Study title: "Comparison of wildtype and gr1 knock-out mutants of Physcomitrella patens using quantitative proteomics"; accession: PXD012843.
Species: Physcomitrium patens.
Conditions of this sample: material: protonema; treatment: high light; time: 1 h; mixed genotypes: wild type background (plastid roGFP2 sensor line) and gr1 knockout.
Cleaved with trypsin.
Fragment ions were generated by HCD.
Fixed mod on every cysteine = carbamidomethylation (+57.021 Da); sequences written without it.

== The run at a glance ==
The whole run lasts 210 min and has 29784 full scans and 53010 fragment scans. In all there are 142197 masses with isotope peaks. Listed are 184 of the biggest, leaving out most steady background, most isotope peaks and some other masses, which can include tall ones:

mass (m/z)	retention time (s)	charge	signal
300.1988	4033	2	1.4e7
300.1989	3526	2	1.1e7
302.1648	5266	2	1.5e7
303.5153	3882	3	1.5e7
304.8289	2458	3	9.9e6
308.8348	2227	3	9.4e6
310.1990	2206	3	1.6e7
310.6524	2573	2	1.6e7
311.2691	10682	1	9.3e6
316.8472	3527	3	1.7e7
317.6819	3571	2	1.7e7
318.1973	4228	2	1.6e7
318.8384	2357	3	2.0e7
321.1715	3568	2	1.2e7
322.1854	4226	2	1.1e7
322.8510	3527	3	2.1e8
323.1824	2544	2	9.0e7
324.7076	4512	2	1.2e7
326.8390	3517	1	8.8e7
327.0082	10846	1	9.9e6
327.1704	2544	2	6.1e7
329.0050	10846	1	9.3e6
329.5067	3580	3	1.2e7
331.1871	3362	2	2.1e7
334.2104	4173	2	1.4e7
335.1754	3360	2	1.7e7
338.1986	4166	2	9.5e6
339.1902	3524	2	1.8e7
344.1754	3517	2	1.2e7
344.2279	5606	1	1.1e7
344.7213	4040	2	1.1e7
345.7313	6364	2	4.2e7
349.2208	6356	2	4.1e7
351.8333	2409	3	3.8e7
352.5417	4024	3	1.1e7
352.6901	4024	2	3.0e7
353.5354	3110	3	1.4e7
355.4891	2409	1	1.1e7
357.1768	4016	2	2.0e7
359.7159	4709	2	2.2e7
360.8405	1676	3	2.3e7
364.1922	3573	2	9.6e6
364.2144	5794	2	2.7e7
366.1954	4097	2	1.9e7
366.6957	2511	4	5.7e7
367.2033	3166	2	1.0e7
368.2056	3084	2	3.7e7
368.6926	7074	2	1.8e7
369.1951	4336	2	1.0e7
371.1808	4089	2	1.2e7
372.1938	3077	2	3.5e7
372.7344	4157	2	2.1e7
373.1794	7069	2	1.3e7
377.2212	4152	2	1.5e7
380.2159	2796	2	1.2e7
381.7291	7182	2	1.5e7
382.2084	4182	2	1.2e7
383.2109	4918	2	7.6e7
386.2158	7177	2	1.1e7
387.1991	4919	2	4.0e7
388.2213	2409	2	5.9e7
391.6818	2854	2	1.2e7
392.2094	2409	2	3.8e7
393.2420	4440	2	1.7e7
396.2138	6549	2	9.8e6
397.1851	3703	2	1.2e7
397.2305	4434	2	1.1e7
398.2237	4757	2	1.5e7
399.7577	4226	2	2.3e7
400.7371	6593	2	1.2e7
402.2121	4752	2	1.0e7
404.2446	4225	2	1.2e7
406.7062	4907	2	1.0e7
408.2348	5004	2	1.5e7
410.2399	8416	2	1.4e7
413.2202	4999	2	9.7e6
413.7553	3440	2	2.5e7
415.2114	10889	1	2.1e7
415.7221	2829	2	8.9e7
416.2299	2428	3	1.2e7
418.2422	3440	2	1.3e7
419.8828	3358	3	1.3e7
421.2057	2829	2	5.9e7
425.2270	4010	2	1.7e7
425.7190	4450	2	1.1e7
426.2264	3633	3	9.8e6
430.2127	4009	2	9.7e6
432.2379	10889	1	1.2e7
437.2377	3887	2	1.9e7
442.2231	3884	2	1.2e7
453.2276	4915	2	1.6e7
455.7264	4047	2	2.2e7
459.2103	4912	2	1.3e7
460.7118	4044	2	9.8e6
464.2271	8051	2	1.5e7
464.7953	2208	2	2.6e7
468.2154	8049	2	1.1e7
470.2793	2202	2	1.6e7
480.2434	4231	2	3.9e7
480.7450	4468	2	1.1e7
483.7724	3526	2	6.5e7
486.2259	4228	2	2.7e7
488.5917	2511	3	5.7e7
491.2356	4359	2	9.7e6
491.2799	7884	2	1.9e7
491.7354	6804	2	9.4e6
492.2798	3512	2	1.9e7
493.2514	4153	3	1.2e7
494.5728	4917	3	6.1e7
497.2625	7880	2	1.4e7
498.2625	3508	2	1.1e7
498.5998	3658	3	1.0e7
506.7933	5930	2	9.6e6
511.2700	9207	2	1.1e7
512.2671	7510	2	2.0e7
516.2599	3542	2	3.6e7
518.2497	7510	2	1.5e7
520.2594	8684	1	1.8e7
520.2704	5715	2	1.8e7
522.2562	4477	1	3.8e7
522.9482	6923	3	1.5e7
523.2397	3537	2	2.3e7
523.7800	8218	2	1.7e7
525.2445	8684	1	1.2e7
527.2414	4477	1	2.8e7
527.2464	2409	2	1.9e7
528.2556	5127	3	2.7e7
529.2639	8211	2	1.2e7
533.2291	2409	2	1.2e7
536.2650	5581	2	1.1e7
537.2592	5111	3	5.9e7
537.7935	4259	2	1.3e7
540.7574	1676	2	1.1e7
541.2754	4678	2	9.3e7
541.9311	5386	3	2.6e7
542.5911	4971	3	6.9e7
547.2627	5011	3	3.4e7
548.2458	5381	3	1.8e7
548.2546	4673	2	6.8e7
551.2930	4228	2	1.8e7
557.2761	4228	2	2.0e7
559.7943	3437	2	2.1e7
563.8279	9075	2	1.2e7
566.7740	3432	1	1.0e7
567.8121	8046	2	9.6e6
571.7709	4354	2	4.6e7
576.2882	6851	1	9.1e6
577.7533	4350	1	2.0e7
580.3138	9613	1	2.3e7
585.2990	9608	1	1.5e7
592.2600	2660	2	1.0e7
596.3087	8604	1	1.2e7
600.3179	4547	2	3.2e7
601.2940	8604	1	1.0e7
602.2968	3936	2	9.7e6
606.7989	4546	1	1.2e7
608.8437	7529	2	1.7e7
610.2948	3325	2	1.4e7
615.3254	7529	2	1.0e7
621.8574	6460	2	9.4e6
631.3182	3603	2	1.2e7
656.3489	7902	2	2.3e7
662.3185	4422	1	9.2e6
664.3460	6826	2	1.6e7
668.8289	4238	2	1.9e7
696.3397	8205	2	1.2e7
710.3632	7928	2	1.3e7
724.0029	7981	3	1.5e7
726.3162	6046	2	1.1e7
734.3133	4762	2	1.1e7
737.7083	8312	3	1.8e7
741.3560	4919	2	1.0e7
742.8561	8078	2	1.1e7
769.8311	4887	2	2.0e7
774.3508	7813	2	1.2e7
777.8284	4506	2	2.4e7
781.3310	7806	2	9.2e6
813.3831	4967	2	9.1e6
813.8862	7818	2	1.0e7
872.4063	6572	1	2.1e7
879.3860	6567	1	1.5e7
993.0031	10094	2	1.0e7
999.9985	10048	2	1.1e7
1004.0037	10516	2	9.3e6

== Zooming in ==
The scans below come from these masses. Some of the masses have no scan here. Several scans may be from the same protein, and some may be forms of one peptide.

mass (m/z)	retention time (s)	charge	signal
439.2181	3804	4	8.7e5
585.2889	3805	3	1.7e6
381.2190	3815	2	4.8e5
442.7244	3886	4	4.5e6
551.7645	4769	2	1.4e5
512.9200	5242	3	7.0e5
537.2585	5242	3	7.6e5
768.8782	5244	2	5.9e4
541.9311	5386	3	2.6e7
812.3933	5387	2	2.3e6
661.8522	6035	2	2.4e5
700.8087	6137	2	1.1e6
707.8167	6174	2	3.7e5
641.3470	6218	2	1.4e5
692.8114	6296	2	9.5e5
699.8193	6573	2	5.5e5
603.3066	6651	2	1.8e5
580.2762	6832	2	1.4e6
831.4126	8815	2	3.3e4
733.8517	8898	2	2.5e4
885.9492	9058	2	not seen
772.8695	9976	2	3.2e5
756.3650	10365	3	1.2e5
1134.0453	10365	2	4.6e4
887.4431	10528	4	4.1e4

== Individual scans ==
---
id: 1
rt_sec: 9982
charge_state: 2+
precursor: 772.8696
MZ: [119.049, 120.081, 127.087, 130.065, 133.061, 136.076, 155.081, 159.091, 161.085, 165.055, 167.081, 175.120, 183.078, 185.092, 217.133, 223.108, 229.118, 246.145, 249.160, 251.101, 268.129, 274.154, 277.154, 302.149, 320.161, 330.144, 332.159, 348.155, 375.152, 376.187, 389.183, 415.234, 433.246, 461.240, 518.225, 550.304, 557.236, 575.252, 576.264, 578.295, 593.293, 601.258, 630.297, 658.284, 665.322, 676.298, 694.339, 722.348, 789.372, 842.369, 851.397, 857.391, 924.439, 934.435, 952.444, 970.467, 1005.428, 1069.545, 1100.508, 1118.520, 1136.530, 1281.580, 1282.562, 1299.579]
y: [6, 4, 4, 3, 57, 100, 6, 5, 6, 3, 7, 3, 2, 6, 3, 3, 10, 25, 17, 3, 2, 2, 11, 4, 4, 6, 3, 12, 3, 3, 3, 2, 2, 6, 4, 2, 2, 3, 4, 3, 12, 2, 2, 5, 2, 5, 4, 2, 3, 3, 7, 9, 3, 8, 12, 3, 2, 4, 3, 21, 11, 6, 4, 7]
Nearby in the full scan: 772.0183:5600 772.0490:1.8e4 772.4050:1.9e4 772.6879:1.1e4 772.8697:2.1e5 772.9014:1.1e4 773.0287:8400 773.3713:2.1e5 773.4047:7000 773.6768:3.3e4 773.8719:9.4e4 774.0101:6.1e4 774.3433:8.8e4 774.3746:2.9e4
Interpretation: YLGPFSGETPSYLN
Est. probability: 0.99
Protein: a variant or close relative of Chlorophyll a-b binding protein, chloroplastic (PHYPADRAFT_124625, P20866)
Annotated peaks: 120.081 (Imm-F) | 127.087 (internal GP-CO) | 133.061 (y1) | 136.076 (Imm-Y) | 155.081 (internal GP) | 167.081 (internal PS-H2O) | 185.092 (internal PS) | 223.108 (internal SY-CO) | 229.118 (y2-NH3) | 246.145 (y2) | 249.160 (a2) | 251.101 (internal SY) | 277.154 (b2) | 302.149 (internal GPF) | 330.144 (internal PSY-H2O) | 332.159 (internal PFS) | 348.155 (internal PSY) | 375.152 (internal SGET) | 389.183 (internal GPFS) | 415.234 (internal LGPF) | 461.240 (internal PSYL) | 518.225 (internal PFSGE) | 550.304 (a5) | 576.264 (y5-NH3) | 578.295 (b5) | 593.293 (y5) | 665.322 (b6) | 694.339 (y6) | 722.348 (b7) | 851.397 (b8) | 924.439 (a9) | 934.435 (b9-H2O) | 952.444 (b9) | 1118.520 (b11-H2O) | 1136.530 (b11) | 1281.580 (b12-H2O) | 1299.579 (b12)

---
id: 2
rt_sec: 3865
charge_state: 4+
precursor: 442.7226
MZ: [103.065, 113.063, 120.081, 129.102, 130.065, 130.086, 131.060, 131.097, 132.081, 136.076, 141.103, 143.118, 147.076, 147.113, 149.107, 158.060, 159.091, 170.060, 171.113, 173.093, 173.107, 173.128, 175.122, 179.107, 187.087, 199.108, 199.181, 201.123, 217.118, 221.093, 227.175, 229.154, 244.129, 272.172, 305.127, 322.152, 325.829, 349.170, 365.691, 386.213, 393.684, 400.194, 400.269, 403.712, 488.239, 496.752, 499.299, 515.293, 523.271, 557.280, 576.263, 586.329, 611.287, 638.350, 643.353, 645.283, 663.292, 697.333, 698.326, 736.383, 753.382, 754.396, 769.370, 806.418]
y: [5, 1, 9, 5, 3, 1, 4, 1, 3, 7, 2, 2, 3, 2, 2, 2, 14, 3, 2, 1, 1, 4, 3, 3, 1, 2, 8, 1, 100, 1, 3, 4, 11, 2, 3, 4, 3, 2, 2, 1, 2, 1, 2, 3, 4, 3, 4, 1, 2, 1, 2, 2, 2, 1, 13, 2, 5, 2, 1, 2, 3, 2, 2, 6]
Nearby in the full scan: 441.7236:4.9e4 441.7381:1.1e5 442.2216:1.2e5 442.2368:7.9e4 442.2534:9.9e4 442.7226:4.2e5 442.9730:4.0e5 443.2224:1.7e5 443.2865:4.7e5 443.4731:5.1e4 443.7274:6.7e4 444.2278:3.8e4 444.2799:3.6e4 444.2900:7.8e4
Interpretation: KASSSDSIWYGADRPK
Est. probability: 0.99
Protein: a variant or close relative of Chlorophyll a-b binding protein, chloroplastic (PHYPADRAFT_124625, P20866)
Annotated peaks: 129.102 (y1-H2O) | 130.086 (y1-NH3) | 136.076 (Imm-Y) | 147.113 (y1) | 159.091 (Imm-W) | 400.194 (internal GADR) | 400.269 (y3) | 403.712 (y7²⁺) | 488.239 (y8-NH3²⁺) | 496.752 (y8²⁺) | 515.293 (y4) | 576.263 (b6) | 586.329 (y5) | 643.353 (y6) | 645.283 (b7-H2O) | 663.292 (b7) | 806.418 (y7)

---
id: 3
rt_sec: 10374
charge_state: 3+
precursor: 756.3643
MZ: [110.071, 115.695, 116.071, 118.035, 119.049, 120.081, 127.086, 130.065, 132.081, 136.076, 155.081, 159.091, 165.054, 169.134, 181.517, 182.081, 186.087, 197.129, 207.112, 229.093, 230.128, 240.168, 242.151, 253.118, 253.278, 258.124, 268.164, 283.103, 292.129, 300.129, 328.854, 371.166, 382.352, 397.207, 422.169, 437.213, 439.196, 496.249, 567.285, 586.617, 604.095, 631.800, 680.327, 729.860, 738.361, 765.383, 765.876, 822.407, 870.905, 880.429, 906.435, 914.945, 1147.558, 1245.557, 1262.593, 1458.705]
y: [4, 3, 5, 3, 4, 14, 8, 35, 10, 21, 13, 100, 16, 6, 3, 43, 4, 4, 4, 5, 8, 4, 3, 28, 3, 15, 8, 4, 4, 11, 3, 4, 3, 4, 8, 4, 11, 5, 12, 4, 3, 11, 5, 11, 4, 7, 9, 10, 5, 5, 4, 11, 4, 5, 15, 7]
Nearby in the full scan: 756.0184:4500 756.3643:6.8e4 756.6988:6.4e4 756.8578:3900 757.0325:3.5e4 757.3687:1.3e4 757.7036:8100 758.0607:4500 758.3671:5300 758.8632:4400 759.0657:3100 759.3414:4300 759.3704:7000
Interpretation: GPLENLSDHLADPVANNAWAY
Est. probability: 0.99
Protein: a variant or close relative of Chlorophyll a-b binding protein, chloroplastic (PHYPADRAFT_124625, P20866)
Annotated peaks: 110.071 (Imm-H) | 127.086 (a2) | 136.076 (Imm-Y) | 155.081 (b2) | 159.091 (Imm-W) | 169.134 (internal PV-CO) | 182.081 (y1) | 186.087 (internal AN) | 197.129 (internal PV) | 229.093 (internal NN) | 230.128 (internal AW-CO) | 240.168 (a3) | 253.118 (y2) | 258.124 (internal AW) | 268.164 (b3) | 300.129 (internal ANN) | 371.166 (internal ANNA) | 397.207 (b4) | 437.213 (internal DHLA) | 439.196 (y3) | 496.249 (internal PVANN) | 567.285 (internal PVANNA) | 631.800 (b12²⁺) | 680.327 (b13²⁺) | 729.860 (b14²⁺) | 765.383 (b15²⁺) | 822.407 (b16²⁺) | 870.905 (b17-NH3²⁺) | 906.435 (b18-NH3²⁺) | 914.945 (b18²⁺) | 1147.558 (b11) | 1245.557 (b12-NH3) | 1262.593 (b12) | 1458.705 (b14)

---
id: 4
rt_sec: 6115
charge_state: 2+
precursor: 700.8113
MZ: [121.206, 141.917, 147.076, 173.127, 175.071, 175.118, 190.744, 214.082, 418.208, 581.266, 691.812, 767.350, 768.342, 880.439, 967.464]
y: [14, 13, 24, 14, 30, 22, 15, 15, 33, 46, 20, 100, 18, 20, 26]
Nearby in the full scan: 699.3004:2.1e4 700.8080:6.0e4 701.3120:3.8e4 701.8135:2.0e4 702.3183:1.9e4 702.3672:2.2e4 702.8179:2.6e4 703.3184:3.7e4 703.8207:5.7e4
Interpretation: SSGSDSIWYGADR
Est. probability: 0.99
Protein: a variant or close relative of Chlorophyll a-b binding protein, chloroplastic (PHYPADRAFT_124625, P20866)
Annotated peaks: 147.076 (a2) | 175.071 (b2) | 175.118 (y1) | 214.082 (b3-H2O) | 418.208 (y4) | 581.266 (y5) | 691.812 (prec-H2O²⁺) | 767.350 (y6) | 880.439 (y7) | 967.464 (y8)

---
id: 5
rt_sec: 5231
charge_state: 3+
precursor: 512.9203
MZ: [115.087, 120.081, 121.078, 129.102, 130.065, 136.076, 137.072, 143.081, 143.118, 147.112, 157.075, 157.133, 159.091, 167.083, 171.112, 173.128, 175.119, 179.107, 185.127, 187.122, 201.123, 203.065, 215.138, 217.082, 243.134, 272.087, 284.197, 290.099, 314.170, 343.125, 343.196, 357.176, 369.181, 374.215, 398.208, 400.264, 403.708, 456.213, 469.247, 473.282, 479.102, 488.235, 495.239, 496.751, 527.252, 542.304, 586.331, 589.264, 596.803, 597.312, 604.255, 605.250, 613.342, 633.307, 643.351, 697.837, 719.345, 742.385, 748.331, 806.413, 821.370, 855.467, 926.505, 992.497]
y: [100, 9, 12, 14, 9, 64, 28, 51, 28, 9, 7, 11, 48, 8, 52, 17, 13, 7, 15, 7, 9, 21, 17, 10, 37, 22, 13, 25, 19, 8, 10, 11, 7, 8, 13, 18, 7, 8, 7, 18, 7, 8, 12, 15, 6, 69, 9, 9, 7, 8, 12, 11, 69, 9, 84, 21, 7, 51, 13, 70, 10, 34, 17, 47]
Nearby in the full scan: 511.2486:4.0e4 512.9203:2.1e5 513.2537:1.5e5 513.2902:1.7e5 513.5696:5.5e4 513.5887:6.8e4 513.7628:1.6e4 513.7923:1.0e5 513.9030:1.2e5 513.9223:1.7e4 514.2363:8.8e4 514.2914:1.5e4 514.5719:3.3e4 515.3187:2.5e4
Interpretation: AASDSIWYGADRPK
Est. probability: 0.99
Protein: a variant or close relative of Chlorophyll a-b binding protein, chloroplastic (PHYPADRAFT_124625, P20866)
Annotated peaks: 115.087 (a2) | 129.102 (y1-H2O) | 136.076 (Imm-Y) | 143.081 (b2) | 147.112 (y1) | 159.091 (Imm-W) | 173.128 (internal SI-CO) | 201.123 (internal SI) | 203.065 (internal SD) | 272.087 (internal SDS-H2O) | 290.099 (internal SDS) | 400.264 (y3) | 403.708 (y7²⁺) | 488.235 (y8-NH3²⁺) | 496.751 (y8²⁺) | 527.252 (b6-H2O) | 586.331 (y5) | 596.803 (y10²⁺) | 643.351 (y6) | 697.837 (y12²⁺) | 806.413 (y7) | 992.497 (y8)

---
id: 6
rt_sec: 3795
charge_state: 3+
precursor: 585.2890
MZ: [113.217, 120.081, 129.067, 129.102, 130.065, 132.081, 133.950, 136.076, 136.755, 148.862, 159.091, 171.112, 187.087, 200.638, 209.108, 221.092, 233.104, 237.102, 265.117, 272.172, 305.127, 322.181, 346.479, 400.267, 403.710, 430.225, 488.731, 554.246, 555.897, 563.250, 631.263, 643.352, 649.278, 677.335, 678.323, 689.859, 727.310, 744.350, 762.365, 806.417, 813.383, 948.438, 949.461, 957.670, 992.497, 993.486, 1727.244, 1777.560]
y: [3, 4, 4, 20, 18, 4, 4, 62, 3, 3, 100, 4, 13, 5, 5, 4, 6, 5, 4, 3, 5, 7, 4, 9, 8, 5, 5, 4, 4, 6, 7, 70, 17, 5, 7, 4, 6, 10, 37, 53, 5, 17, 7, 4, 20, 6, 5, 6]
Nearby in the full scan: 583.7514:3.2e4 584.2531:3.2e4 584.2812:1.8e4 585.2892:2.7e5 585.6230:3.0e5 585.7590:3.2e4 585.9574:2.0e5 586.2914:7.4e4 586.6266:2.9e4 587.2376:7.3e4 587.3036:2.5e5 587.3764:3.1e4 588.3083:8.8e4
Interpretation: KSSGSDSIWYGADRPK
Est. probability: 0.90
Protein: a variant or close relative of Chlorophyll a-b binding protein, chloroplastic (PHYPADRAFT_124625, P20866)
Annotated peaks: 129.067 (internal GA) | 129.102 (y1-H2O) | 136.076 (Imm-Y) | 159.091 (Imm-W) | 200.638 (y3²⁺) | 221.092 (internal YG) | 322.181 (y6²⁺) | 400.267 (y3) | 403.710 (y7²⁺) | 631.263 (b7-H2O) | 643.352 (y6) | 649.278 (b7) | 744.350 (b8-H2O) | 762.365 (b8) | 806.417 (y7) | 813.383 (y15²⁺) | 948.438 (b9) | 992.497 (y8)

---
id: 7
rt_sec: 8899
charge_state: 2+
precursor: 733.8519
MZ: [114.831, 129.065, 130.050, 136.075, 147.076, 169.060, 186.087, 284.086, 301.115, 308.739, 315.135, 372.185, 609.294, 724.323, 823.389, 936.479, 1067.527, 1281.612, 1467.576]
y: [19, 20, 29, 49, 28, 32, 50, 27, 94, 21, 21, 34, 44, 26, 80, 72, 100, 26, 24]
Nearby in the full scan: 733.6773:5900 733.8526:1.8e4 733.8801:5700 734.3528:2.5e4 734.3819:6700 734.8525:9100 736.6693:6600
Interpretation: GQDVMIVDEFTGR
Est. probability: 0.99
Protein: Protein translocase subunit SecA (LOC112273257, A0A2K1IU82)
Annotated peaks: 169.060 (b2-NH3) | 186.087 (b2) | 284.086 (b3-NH3) | 301.115 (b3) | 609.294 (y5) | 724.323 (y6) | 823.389 (y7) | 936.479 (y8) | 1067.527 (y9) | 1281.612 (y11)

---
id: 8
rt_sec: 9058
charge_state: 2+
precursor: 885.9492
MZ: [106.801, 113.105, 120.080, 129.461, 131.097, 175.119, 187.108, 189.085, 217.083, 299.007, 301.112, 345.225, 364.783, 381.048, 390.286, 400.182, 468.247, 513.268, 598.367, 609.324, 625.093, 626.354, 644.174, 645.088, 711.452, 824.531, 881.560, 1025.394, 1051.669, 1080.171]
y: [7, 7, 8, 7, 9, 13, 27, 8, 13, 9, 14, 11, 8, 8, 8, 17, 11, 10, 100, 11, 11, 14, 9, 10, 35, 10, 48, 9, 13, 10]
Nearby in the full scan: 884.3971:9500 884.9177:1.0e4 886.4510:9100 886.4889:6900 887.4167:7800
Interpretation: SEEGDSDGLGIIPGVVAR
Est. probability: 0.90
Protein: Imidazole glycerol phosphate synthase hisHF (LOC112291012, A9S2M5)
Annotated peaks: 175.119 (y1) | 189.085 (a2) | 217.083 (b2) | 345.225 (y3) | 598.367 (y6) | 711.452 (y7) | 824.531 (y8) | 881.560 (y9) | 1051.669 (y11)

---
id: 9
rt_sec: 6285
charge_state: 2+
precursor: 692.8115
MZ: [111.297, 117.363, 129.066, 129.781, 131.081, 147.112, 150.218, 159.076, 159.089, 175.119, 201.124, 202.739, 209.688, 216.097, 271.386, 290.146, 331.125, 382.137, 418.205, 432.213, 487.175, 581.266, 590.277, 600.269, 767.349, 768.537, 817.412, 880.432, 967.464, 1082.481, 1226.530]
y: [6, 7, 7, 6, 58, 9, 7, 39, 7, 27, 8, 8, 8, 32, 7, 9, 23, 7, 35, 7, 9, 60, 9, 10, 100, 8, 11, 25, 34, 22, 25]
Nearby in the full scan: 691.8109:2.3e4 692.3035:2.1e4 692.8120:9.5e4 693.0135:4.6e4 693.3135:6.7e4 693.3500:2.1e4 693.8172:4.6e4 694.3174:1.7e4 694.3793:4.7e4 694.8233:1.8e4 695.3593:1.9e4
Interpretation: SAGSDSIWYGADR
Est. probability: 0.99
Protein: Chlorophyll a-b binding protein, chloroplastic (PHYPADRAFT_124625, P20866)
Annotated peaks: 129.066 (internal AG) | 131.081 (a2) | 159.076 (b2) | 175.119 (y1) | 201.124 (internal SI) | 216.097 (b3) | 290.146 (y2) | 331.125 (internal AGSD) | 418.205 (y4) | 487.175 (b6-H2O) | 581.266 (y5) | 767.349 (y6) | 880.432 (y7) | 967.464 (y8) | 1082.481 (y9)

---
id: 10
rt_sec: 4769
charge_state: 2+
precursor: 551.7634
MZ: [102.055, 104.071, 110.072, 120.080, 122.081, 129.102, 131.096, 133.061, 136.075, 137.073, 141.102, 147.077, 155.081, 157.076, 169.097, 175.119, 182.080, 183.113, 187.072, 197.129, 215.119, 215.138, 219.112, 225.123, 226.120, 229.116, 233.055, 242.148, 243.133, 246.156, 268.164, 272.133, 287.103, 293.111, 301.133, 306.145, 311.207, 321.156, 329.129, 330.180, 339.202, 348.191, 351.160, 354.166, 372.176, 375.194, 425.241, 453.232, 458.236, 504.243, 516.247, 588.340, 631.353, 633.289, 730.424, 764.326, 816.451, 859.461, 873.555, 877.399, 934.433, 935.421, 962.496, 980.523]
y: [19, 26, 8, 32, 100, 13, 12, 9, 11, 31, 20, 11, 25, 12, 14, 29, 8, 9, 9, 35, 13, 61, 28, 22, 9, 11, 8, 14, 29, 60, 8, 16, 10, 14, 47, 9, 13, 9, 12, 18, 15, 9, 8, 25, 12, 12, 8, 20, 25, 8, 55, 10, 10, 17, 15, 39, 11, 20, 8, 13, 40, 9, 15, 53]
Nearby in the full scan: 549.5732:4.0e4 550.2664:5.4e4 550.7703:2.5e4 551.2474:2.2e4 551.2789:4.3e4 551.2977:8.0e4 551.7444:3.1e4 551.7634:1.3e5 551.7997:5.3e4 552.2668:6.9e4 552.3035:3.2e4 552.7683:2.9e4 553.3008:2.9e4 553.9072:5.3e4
Interpretation: APGLMEEAER
Est. probability: 0.99
Protein: Protein translocase subunit SecA (LOC112273257, A0A2K1IU82)
Annotated peaks: 102.055 (Imm-E) | 141.102 (a2) | 169.097 (b2) | 175.119 (y1) | 226.120 (b3) | 268.164 (internal PGL) | 311.207 (a4) | 339.202 (b4) | 375.194 (y3) | 504.243 (y4) | 516.247 (y9²⁺) | 633.289 (y5) | 764.326 (y6) | 877.399 (y7) | 934.433 (y8)

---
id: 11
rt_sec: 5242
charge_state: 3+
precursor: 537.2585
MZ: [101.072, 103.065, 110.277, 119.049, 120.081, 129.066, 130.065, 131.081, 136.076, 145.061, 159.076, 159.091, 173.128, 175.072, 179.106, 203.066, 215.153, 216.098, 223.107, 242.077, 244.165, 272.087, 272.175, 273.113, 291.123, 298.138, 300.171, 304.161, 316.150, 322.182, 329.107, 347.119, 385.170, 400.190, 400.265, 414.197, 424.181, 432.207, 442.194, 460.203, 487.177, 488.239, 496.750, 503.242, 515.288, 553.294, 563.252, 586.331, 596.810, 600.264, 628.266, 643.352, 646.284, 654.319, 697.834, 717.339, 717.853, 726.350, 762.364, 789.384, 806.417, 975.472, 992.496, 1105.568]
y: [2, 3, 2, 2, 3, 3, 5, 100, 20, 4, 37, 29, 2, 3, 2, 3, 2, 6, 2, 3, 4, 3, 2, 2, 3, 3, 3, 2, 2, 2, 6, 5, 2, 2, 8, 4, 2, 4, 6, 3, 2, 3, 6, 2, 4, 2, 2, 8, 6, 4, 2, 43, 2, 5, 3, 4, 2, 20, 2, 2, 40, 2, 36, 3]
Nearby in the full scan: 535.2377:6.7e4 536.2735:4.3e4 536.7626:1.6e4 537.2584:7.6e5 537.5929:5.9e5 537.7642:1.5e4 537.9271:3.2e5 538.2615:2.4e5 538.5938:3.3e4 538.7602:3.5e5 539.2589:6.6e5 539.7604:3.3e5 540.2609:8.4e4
Relative to scan 9, the neutral mass is about 225.15 Da heavier. Recurring here: scan 9's b2 and b3. Shifted by that mass: scan 9's y1 to 400.265 (y3 here), y2 to 515.288 (y4 here), y4 to 643.352 (y6 here), y5 to 806.417 (y7 here), y6 to 992.496 (y8 here).
Interpretation: SAGSDSIWYGADRPK
Est. probability: 0.99
Protein: Chlorophyll a-b binding protein, chloroplastic (PHYPADRAFT_124625, P20866)
Annotated peaks: 101.072 (internal AG-CO) | 129.066 (internal AG) | 131.081 (a2) | 136.076 (Imm-Y) | 145.061 (internal GS) | 159.076 (b2) | 159.091 (Imm-W) | 175.072 (internal SD-CO) | 203.066 (internal SD) | 216.098 (b3) | 244.165 (y2) | 272.175 (internal IW-CO) | 298.138 (internal DSI-H2O) | 300.171 (internal IW) | 316.150 (internal DSI) | 322.182 (y6²⁺) | 347.119 (internal GSDS) | 400.265 (y3) | 487.177 (b6-H2O) | 488.239 (y8-NH3²⁺) | 496.750 (y8²⁺) | 515.288 (y4) | 553.294 (y9²⁺) | 586.331 (y5) | 596.810 (y10²⁺) | 600.264 (b7-H2O) | 643.352 (y6) | 654.319 (y11²⁺) | 697.834 (y12²⁺) | 717.339 (y13-H2O²⁺) | 726.350 (y13²⁺) | 789.384 (y7-NH3) | 806.417 (y7) | 975.472 (y8-NH3) | 992.496 (y8) | 1105.568 (y9)

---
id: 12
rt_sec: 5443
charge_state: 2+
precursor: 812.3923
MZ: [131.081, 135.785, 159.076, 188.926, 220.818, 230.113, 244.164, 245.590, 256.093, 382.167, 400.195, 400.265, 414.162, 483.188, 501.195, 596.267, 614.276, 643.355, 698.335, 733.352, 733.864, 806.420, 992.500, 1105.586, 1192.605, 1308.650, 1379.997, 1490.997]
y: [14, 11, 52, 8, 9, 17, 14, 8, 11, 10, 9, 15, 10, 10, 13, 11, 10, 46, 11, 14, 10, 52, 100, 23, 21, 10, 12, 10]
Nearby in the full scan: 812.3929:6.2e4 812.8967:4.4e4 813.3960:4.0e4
Compared with scan 5, this peptide measures about 87.03 Da heavier. Recurring here: scan 5's y3, y6, y7 and y8. Moved by the same mass: that scan's b2 to 230.113 (b3 here).
Interpretation: SAASDSIWYGADRPK
Est. probability: 0.99
Protein: a variant or close relative of Chlorophyll a-b binding protein, chloroplastic (PHYPADRAFT_124625, P20866)
Annotated peaks: 131.081 (a2) | 159.076 (b2) | 230.113 (b3) | 244.164 (y2) | 400.195 (internal GADR) | 400.265 (y3) | 414.162 (b5-H2O) | 501.195 (b6-H2O) | 614.276 (b7-H2O) | 643.355 (y6) | 733.352 (y13²⁺) | 806.420 (y7) | 992.500 (y8) | 1105.586 (y9) | 1192.605 (y10)

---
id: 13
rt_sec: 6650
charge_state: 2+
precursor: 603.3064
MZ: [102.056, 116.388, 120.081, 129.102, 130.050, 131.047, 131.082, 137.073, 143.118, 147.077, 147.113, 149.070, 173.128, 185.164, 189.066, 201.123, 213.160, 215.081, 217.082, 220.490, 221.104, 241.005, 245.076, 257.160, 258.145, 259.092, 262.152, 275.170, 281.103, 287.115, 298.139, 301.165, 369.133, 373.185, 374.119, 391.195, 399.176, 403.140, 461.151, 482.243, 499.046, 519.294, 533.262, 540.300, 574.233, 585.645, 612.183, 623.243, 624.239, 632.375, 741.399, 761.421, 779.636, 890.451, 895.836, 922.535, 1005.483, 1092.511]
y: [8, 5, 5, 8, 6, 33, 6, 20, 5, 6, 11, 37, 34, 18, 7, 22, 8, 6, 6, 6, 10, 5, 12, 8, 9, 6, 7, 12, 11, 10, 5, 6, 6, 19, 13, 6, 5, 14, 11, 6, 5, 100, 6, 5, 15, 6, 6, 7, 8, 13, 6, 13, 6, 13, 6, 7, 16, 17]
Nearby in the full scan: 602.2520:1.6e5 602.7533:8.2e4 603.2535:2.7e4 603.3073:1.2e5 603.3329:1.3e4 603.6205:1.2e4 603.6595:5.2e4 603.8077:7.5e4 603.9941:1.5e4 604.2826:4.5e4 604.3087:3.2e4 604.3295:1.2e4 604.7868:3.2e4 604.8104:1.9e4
Interpretation: LSDEEIPFQK
Est. probability: 0.99
Protein: Protein translocase subunit SecA (LOC112273257, A0A2K1IU82)
Annotated peaks: 102.056 (Imm-E) | 120.081 (Imm-F) | 129.102 (y1-H2O) | 147.113 (y1) | 173.128 (a2) | 201.123 (b2) | 217.082 (internal DE-CO) | 245.076 (internal DE) | 257.160 (y2-H2O) | 258.145 (y2-NH3) | 259.092 (internal EE) | 275.170 (y2) | 298.139 (b3-H2O) | 373.185 (internal PFQ) | 374.119 (internal DEE) | 461.151 (internal SDEE) | 519.294 (y4) | 574.233 (b5) | 632.375 (y5) | 761.421 (y6) | 890.451 (y7) | 1005.483 (y8) | 1092.511 (y9)

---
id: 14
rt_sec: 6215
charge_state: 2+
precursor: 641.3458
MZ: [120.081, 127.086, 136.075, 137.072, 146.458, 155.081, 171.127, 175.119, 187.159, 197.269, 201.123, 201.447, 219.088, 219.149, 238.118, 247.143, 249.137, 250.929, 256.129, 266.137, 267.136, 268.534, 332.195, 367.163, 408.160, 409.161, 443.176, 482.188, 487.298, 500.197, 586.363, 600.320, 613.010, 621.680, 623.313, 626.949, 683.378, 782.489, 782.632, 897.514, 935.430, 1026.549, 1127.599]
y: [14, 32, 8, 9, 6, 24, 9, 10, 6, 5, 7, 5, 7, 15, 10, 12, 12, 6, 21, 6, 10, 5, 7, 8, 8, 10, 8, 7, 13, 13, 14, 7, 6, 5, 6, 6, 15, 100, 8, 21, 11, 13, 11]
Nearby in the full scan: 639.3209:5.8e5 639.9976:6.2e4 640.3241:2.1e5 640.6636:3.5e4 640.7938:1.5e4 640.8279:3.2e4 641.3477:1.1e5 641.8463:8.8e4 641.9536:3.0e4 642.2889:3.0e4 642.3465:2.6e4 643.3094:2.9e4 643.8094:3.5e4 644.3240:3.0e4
Interpretation: GPTEDPVVAQLR
Est. probability: 0.99
Protein: Protein translocase subunit SecA (LOC112273257, A0A2K1IU82)
Annotated peaks: 127.086 (a2) | 137.072 (b2-H2O) | 155.081 (b2) | 175.119 (y1) | 238.118 (b3-H2O) | 256.129 (b3) | 367.163 (b4-H2O) | 443.176 (internal PTED) | 482.188 (b5-H2O) | 487.298 (y4) | 500.197 (b5) | 586.363 (y5) | 782.489 (y7) | 897.514 (y8) | 1026.549 (y9) | 1127.599 (y10)

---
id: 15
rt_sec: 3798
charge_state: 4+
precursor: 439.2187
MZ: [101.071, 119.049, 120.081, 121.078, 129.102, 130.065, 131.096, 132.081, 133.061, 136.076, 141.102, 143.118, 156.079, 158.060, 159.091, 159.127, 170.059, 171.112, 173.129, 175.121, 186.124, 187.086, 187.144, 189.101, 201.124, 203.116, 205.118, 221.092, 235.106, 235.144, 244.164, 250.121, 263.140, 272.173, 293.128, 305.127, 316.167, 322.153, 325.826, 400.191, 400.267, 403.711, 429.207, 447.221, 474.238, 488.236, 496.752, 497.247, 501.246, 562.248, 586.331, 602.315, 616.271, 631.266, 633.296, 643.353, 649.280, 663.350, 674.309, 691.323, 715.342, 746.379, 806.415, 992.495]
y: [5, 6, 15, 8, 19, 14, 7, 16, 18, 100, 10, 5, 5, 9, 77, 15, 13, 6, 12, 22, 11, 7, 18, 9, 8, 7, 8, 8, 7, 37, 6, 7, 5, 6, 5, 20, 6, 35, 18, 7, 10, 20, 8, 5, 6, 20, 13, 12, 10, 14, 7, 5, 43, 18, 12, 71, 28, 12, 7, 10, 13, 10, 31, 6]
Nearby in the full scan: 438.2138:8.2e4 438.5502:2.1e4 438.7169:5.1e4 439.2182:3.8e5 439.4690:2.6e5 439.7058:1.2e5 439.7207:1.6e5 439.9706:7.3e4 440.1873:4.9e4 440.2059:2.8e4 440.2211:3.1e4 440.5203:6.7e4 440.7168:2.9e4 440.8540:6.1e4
Same neutral mass as scan 6, in a different charge state and at about the same time. Shared peaks include that scan's b7, y3, y6, y7, y7²⁺ and y8.
Interpretation: KSSGSDSIWYGADRPK
Est. probability: 0.99
Protein: a variant or close relative of Chlorophyll a-b binding protein, chloroplastic (PHYPADRAFT_124625, P20866)
Annotated peaks: 129.102 (y1-H2O) | 136.076 (Imm-Y) | 159.091 (Imm-W) | 173.129 (internal SI-CO) | 201.124 (internal SI) | 221.092 (internal YG) | 244.164 (y2) | 400.191 (internal GADR) | 400.267 (y3) | 403.711 (y7²⁺) | 429.207 (b5-H2O) | 447.221 (b5) | 488.236 (y8-NH3²⁺) | 496.752 (y8²⁺) | 562.248 (b6) | 586.331 (y5) | 631.266 (b7-H2O) | 643.353 (y6) | 649.280 (b7) | 806.415 (y7) | 992.495 (y8)

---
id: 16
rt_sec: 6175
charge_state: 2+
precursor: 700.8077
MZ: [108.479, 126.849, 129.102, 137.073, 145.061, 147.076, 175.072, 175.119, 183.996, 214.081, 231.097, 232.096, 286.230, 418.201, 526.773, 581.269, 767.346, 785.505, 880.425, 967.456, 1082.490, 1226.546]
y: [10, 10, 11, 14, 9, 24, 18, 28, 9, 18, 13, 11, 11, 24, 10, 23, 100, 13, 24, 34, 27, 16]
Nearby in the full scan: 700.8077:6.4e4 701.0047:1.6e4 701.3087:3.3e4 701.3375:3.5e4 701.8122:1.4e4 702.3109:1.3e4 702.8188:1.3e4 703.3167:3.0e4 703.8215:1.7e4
The same precursor as scan 4. Shared peaks include that scan's b2, y1, y4, y5, y6, y7 and y8.
Interpretation: SSGSDSIWYGADR
Est. probability: 0.99
Protein: a variant or close relative of Chlorophyll a-b binding protein, chloroplastic (PHYPADRAFT_124625, P20866)
Annotated peaks: 145.061 (internal SG) | 147.076 (a2) | 175.072 (b2) | 175.119 (y1) | 214.081 (b3-H2O) | 232.096 (b3) | 418.201 (y4) | 581.269 (y5) | 767.346 (y6) | 880.425 (y7) | 967.456 (y8) | 1082.490 (y9) | 1226.546 (y11)

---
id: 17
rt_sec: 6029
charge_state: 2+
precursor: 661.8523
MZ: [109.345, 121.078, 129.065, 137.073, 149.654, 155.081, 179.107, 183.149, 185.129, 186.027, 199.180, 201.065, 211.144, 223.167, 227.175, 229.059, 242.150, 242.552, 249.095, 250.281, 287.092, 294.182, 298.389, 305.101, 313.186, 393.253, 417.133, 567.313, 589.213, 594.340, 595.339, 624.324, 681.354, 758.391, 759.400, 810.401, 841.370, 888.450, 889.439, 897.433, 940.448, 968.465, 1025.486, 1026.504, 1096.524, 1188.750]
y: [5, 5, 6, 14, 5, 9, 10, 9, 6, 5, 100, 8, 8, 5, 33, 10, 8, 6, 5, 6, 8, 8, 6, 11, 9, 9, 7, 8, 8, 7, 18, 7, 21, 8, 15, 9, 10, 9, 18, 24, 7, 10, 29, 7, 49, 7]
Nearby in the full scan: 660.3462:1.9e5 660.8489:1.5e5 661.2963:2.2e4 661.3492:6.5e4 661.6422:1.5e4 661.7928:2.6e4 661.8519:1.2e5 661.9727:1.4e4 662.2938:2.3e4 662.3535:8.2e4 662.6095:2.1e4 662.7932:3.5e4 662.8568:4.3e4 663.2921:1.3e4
Interpretation: LIAGASEGGSSVFK
Est. probability: 0.99
Protein: aspartate--tRNA ligase (LOC112274283, A0A7I4C6V1)
Annotated peaks: 129.065 (internal AG) | 185.129 (internal IA) | 199.180 (a2) | 227.175 (b2) | 242.150 (internal IAG) | 294.182 (y2) | 313.186 (internal IAGA) | 393.253 (y3) | 567.313 (y5) | 681.354 (y7) | 810.401 (y8) | 897.433 (y9) | 968.465 (y10) | 1025.486 (y11) | 1096.524 (y12)

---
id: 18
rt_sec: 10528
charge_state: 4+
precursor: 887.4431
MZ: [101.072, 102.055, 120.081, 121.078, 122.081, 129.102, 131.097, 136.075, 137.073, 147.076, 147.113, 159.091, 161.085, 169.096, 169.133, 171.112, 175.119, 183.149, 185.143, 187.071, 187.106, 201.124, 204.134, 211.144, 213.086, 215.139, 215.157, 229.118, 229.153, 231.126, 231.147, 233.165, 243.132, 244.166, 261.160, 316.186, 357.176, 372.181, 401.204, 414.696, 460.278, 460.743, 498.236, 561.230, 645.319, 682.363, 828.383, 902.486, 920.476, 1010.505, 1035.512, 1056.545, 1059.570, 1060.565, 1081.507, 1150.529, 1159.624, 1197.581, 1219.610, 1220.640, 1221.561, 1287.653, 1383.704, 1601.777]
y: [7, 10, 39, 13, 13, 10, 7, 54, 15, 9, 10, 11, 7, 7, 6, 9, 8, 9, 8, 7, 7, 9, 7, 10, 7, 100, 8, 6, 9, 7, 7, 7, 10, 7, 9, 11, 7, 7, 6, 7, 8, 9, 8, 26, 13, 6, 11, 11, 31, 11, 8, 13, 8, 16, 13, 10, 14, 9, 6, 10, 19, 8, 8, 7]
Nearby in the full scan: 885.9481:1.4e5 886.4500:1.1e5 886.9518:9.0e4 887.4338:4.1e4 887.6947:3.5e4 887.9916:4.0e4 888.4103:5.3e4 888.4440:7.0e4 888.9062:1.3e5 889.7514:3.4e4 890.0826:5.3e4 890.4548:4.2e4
Interpretation: VAGGPLGEITDPIYPGGSFDPLGLADDPDTFAELK as its M+2 isotope
Est. probability: 0.90
Protein: a variant or close relative of Chlorophyll a-b binding protein, chloroplastic (PHYPADRAFT_124625, P20866)
Annotated peaks: 102.055 (Imm-E) | 120.081 (Imm-F) | 129.102 (y1-H2O) | 136.075 (Imm-Y) | 147.113 (y1) | 171.112 (b2) | 357.176 (internal GLAD) | 401.204 (internal GEIT) | 460.278 (y4) | 460.743 (y8²⁺) | 561.230 (internal PGGSFD) | 920.476 (y8) | 1010.505 (b11) | 1035.512 (y9) | 1081.507 (y21²⁺) | 1150.529 (y10) | 1219.610 (y23²⁺) | 1220.640 (b13) | 1221.561 (y11) | 1383.704 (b14) | 1601.777 (y15)

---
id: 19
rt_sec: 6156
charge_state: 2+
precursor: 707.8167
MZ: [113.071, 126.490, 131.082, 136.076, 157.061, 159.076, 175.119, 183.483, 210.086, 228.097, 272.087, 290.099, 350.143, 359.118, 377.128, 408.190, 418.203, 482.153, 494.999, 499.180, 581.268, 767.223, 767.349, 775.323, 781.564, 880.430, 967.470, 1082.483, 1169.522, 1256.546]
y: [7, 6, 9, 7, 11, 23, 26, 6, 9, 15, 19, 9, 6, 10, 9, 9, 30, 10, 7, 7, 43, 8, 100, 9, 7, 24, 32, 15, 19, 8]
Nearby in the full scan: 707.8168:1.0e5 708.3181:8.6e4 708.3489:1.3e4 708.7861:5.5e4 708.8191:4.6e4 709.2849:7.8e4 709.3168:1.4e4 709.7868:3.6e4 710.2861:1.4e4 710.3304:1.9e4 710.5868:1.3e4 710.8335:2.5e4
Interpretation: ASSSDSIWYGADR
Est. probability: 0.99
Protein: a variant or close relative of Chlorophyll a-b binding protein, chloroplastic (PHYPADRAFT_124625, P20866)
Annotated peaks: 131.082 (a2) | 136.076 (Imm-Y) | 159.076 (b2) | 175.119 (y1) | 228.097 (b3-H2O) | 272.087 (internal SSD-H2O) | 290.099 (internal SSD) | 377.128 (internal SSSD) | 418.203 (y4) | 581.268 (y5) | 767.349 (y6) | 880.430 (y7) | 967.470 (y8) | 1082.483 (y9) | 1169.522 (y10) | 1256.546 (y11)

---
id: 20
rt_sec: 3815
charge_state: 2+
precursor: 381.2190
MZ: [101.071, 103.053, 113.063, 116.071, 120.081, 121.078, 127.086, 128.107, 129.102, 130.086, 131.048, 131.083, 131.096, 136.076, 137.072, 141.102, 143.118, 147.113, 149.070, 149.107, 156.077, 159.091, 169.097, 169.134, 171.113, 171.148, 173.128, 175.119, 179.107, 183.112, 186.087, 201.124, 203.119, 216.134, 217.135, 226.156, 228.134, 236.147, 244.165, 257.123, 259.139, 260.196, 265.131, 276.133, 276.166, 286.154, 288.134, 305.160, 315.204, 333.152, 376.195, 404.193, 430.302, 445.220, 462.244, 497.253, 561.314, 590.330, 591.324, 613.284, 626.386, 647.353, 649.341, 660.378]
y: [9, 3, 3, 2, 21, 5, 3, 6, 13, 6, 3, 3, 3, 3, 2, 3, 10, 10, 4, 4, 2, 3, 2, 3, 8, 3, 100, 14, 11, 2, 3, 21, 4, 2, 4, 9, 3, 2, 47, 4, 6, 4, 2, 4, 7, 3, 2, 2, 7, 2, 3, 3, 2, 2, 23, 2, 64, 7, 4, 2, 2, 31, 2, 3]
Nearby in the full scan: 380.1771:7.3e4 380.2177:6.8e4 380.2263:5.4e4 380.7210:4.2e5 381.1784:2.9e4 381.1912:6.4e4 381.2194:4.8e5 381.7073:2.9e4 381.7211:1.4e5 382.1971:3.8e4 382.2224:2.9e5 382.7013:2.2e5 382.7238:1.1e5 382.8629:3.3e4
Interpretation: TVVM(ox)PAK
Est. probability: 0.70
Not ruled out: TVVM(ox)APK, probability 0.15
Two adjacent residues could be the other way round.
Protein: Uncharacterized protein (PHYPA_014903, A0A2K1JUC9), if the peptide is right
Annotated peaks, assuming the first: 129.102 (y1-H2O) | 130.086 (y1-NH3) | 141.102 (internal PA-CO) | 147.113 (y1) | 169.097 (internal PA) | 173.128 (a2) | 183.112 (b2-H2O) | 201.124 (b2) | 315.204 (y3) | 445.220 (y4-NH3) | 462.244 (y4) | 561.314 (y5) | 660.378 (y6)

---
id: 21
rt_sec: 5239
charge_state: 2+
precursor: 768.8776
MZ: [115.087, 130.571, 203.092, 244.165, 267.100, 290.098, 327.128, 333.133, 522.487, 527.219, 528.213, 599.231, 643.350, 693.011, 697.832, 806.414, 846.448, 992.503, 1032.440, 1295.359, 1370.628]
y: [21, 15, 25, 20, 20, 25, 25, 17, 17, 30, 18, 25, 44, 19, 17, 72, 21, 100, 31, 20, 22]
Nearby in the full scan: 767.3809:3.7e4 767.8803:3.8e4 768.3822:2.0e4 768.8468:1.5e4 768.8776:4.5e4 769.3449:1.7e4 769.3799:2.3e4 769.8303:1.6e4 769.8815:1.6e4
The same neutral mass as scan 5, at another charge and at about the same time. Recurring here: that scan's y6, y7 and y12²⁺.
Interpretation: AASDSIWYGADRPK
Est. probability: 0.90
Protein: a variant or close relative of Chlorophyll a-b binding protein, chloroplastic (PHYPADRAFT_124625, P20866)
Annotated peaks: 115.087 (a2) | 244.165 (y2) | 290.098 (internal SDS) | 327.128 (b4-H2O) | 643.350 (y6) | 697.832 (y12²⁺) | 806.414 (y7)

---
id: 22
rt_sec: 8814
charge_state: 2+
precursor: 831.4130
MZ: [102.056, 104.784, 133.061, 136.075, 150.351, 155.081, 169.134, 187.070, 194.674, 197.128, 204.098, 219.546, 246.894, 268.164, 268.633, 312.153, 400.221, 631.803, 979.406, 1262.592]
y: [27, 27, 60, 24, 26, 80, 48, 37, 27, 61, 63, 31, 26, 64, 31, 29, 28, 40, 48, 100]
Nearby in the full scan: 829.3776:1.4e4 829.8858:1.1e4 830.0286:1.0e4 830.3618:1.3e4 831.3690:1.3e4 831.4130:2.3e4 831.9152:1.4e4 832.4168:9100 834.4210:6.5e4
Relative to scan 3, this peptide measures about 605.26 Da lighter. Shared peaks include scan 3's b2, b3, b12 and b12²⁺.
Interpretation: GPLENLSDHLADPVAN
Est. probability: 0.90
Protein: a variant or close relative of Chlorophyll a-b binding protein, chloroplastic (PHYPADRAFT_124625, P20866)
Annotated peaks: 102.056 (Imm-E) | 133.061 (y1) | 155.081 (b2) | 169.134 (internal PV-CO) | 187.070 (y2-NH3) | 197.128 (internal PV) | 204.098 (y2) | 268.164 (b3) | 312.153 (internal DPV) | 400.221 (y4) | 631.803 (b12²⁺) | 1262.592 (b12)

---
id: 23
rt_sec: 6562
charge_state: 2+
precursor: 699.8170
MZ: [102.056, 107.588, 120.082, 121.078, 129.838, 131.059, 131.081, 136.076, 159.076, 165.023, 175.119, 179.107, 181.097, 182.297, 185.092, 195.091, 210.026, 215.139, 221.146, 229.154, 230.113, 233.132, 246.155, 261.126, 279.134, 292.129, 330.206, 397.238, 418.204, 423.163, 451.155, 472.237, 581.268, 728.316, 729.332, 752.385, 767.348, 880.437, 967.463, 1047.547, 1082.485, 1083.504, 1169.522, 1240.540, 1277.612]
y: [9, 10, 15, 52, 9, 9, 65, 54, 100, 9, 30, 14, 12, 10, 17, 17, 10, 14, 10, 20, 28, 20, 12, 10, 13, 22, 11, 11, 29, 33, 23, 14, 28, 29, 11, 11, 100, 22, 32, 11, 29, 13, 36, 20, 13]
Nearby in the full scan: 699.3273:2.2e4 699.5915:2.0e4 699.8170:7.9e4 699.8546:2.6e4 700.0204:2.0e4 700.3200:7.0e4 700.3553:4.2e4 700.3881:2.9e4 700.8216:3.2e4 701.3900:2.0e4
Against scan 12, the neutral mass is about 225.15 Da lighter. Recurring here: that scan's b2 and b3. Shifted by that mass: scan 12's y3 to 175.119 (y1 here), y6 to 418.204 (y4 here), y7 to 581.268 (y5 here), y8 to 767.348 (y6 here), y9 to 880.437 (y7 here).
Interpretation: SAASDSIWYGADR
Est. probability: 0.99
Protein: a variant or close relative of Chlorophyll a-b binding protein, chloroplastic (PHYPADRAFT_124625, P20866)
Annotated peaks: 131.081 (a2) | 136.076 (Imm-Y) | 159.076 (b2) | 175.119 (y1) | 230.113 (b3) | 292.129 (internal YGA) | 418.204 (y4) | 581.268 (y5) | 767.348 (y6) | 880.437 (y7) | 967.463 (y8) | 1082.485 (y9) | 1169.522 (y10)

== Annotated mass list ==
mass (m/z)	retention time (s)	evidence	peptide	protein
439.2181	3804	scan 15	KSSGSDSIWYGADRPK	a variant or close relative of PHYPADRAFT_124625
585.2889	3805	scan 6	KSSGSDSIWYGADRPK	a variant or close relative of PHYPADRAFT_124625
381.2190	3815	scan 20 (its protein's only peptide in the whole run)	TVVM(ox)PAK (uncertain)	Uncharacterized protein (A0A2K1JUC9), if the peptide is right (rests on one peptide)
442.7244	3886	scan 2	KASSSDSIWYGADRPK	a variant or close relative of PHYPADRAFT_124625
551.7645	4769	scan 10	APGLMEEAER	Protein translocase subunit SecA (A0A2K1IU82)
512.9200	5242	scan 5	AASDSIWYGADRPK	a variant or close relative of PHYPADRAFT_124625
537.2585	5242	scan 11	SAGSDSIWYGADRPK	PHYPADRAFT_124625
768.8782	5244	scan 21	AASDSIWYGADRPK	a variant or close relative of PHYPADRAFT_124625
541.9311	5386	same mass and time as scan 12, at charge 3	SAASDSIWYGADRPK	a variant or close relative of PHYPADRAFT_124625
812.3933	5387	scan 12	SAASDSIWYGADRPK	a variant or close relative of PHYPADRAFT_124625
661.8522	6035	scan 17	LIAGASEGGSSVFK	aspartate--tRNA ligase (A0A7I4C6V1)
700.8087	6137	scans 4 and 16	SSGSDSIWYGADR	a variant or close relative of PHYPADRAFT_124625
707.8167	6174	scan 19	ASSSDSIWYGADR	a variant or close relative of PHYPADRAFT_124625
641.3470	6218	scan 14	GPTEDPVVAQLR	Protein translocase subunit SecA (A0A2K1IU82)
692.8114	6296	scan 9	SAGSDSIWYGADR	PHYPADRAFT_124625
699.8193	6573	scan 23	SAASDSIWYGADR	a variant or close relative of PHYPADRAFT_124625
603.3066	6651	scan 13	LSDEEIPFQK	Protein translocase subunit SecA (A0A2K1IU82)
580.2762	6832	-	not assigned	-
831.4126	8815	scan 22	GPLENLSDHLADPVAN	a variant or close relative of PHYPADRAFT_124625
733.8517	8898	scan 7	GQDVMIVDEFTGR	Protein translocase subunit SecA (A0A2K1IU82)
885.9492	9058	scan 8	SEEGDSDGLGIIPGVVAR	Imidazole glycerol phosphate synthase hisHF (A9S2M5)
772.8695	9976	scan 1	YLGPFSGETPSYLN	a variant or close relative of PHYPADRAFT_124625
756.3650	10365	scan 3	GPLENLSDHLADPVANNAWAY	a variant or close relative of PHYPADRAFT_124625
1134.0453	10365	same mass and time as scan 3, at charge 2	GPLENLSDHLADPVANNAWAY	a variant or close relative of PHYPADRAFT_124625
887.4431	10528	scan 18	VAGGPLGEITDPIYPGGSFDPLGLADDPDTFAELK as its M+2 isotope	a variant or close relative of PHYPADRAFT_124625

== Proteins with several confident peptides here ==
- Scans 1, 2, 3, 4, 5, 6, 9, 11, 12, 15, 16, 18, 19, 21, 22 and 23: 13 peptides of Chlorophyll a-b binding protein, chloroplastic (PHYPADRAFT_124625, P20866) or of its close relatives.
- Scans 7, 10, 13 and 14: 4 peptides of Protein translocase subunit SecA (LOC112273257, A0A2K1IU82). These scans cover residues 461-473, 671-680, 741-752 and 982-991 of its 1086 residues.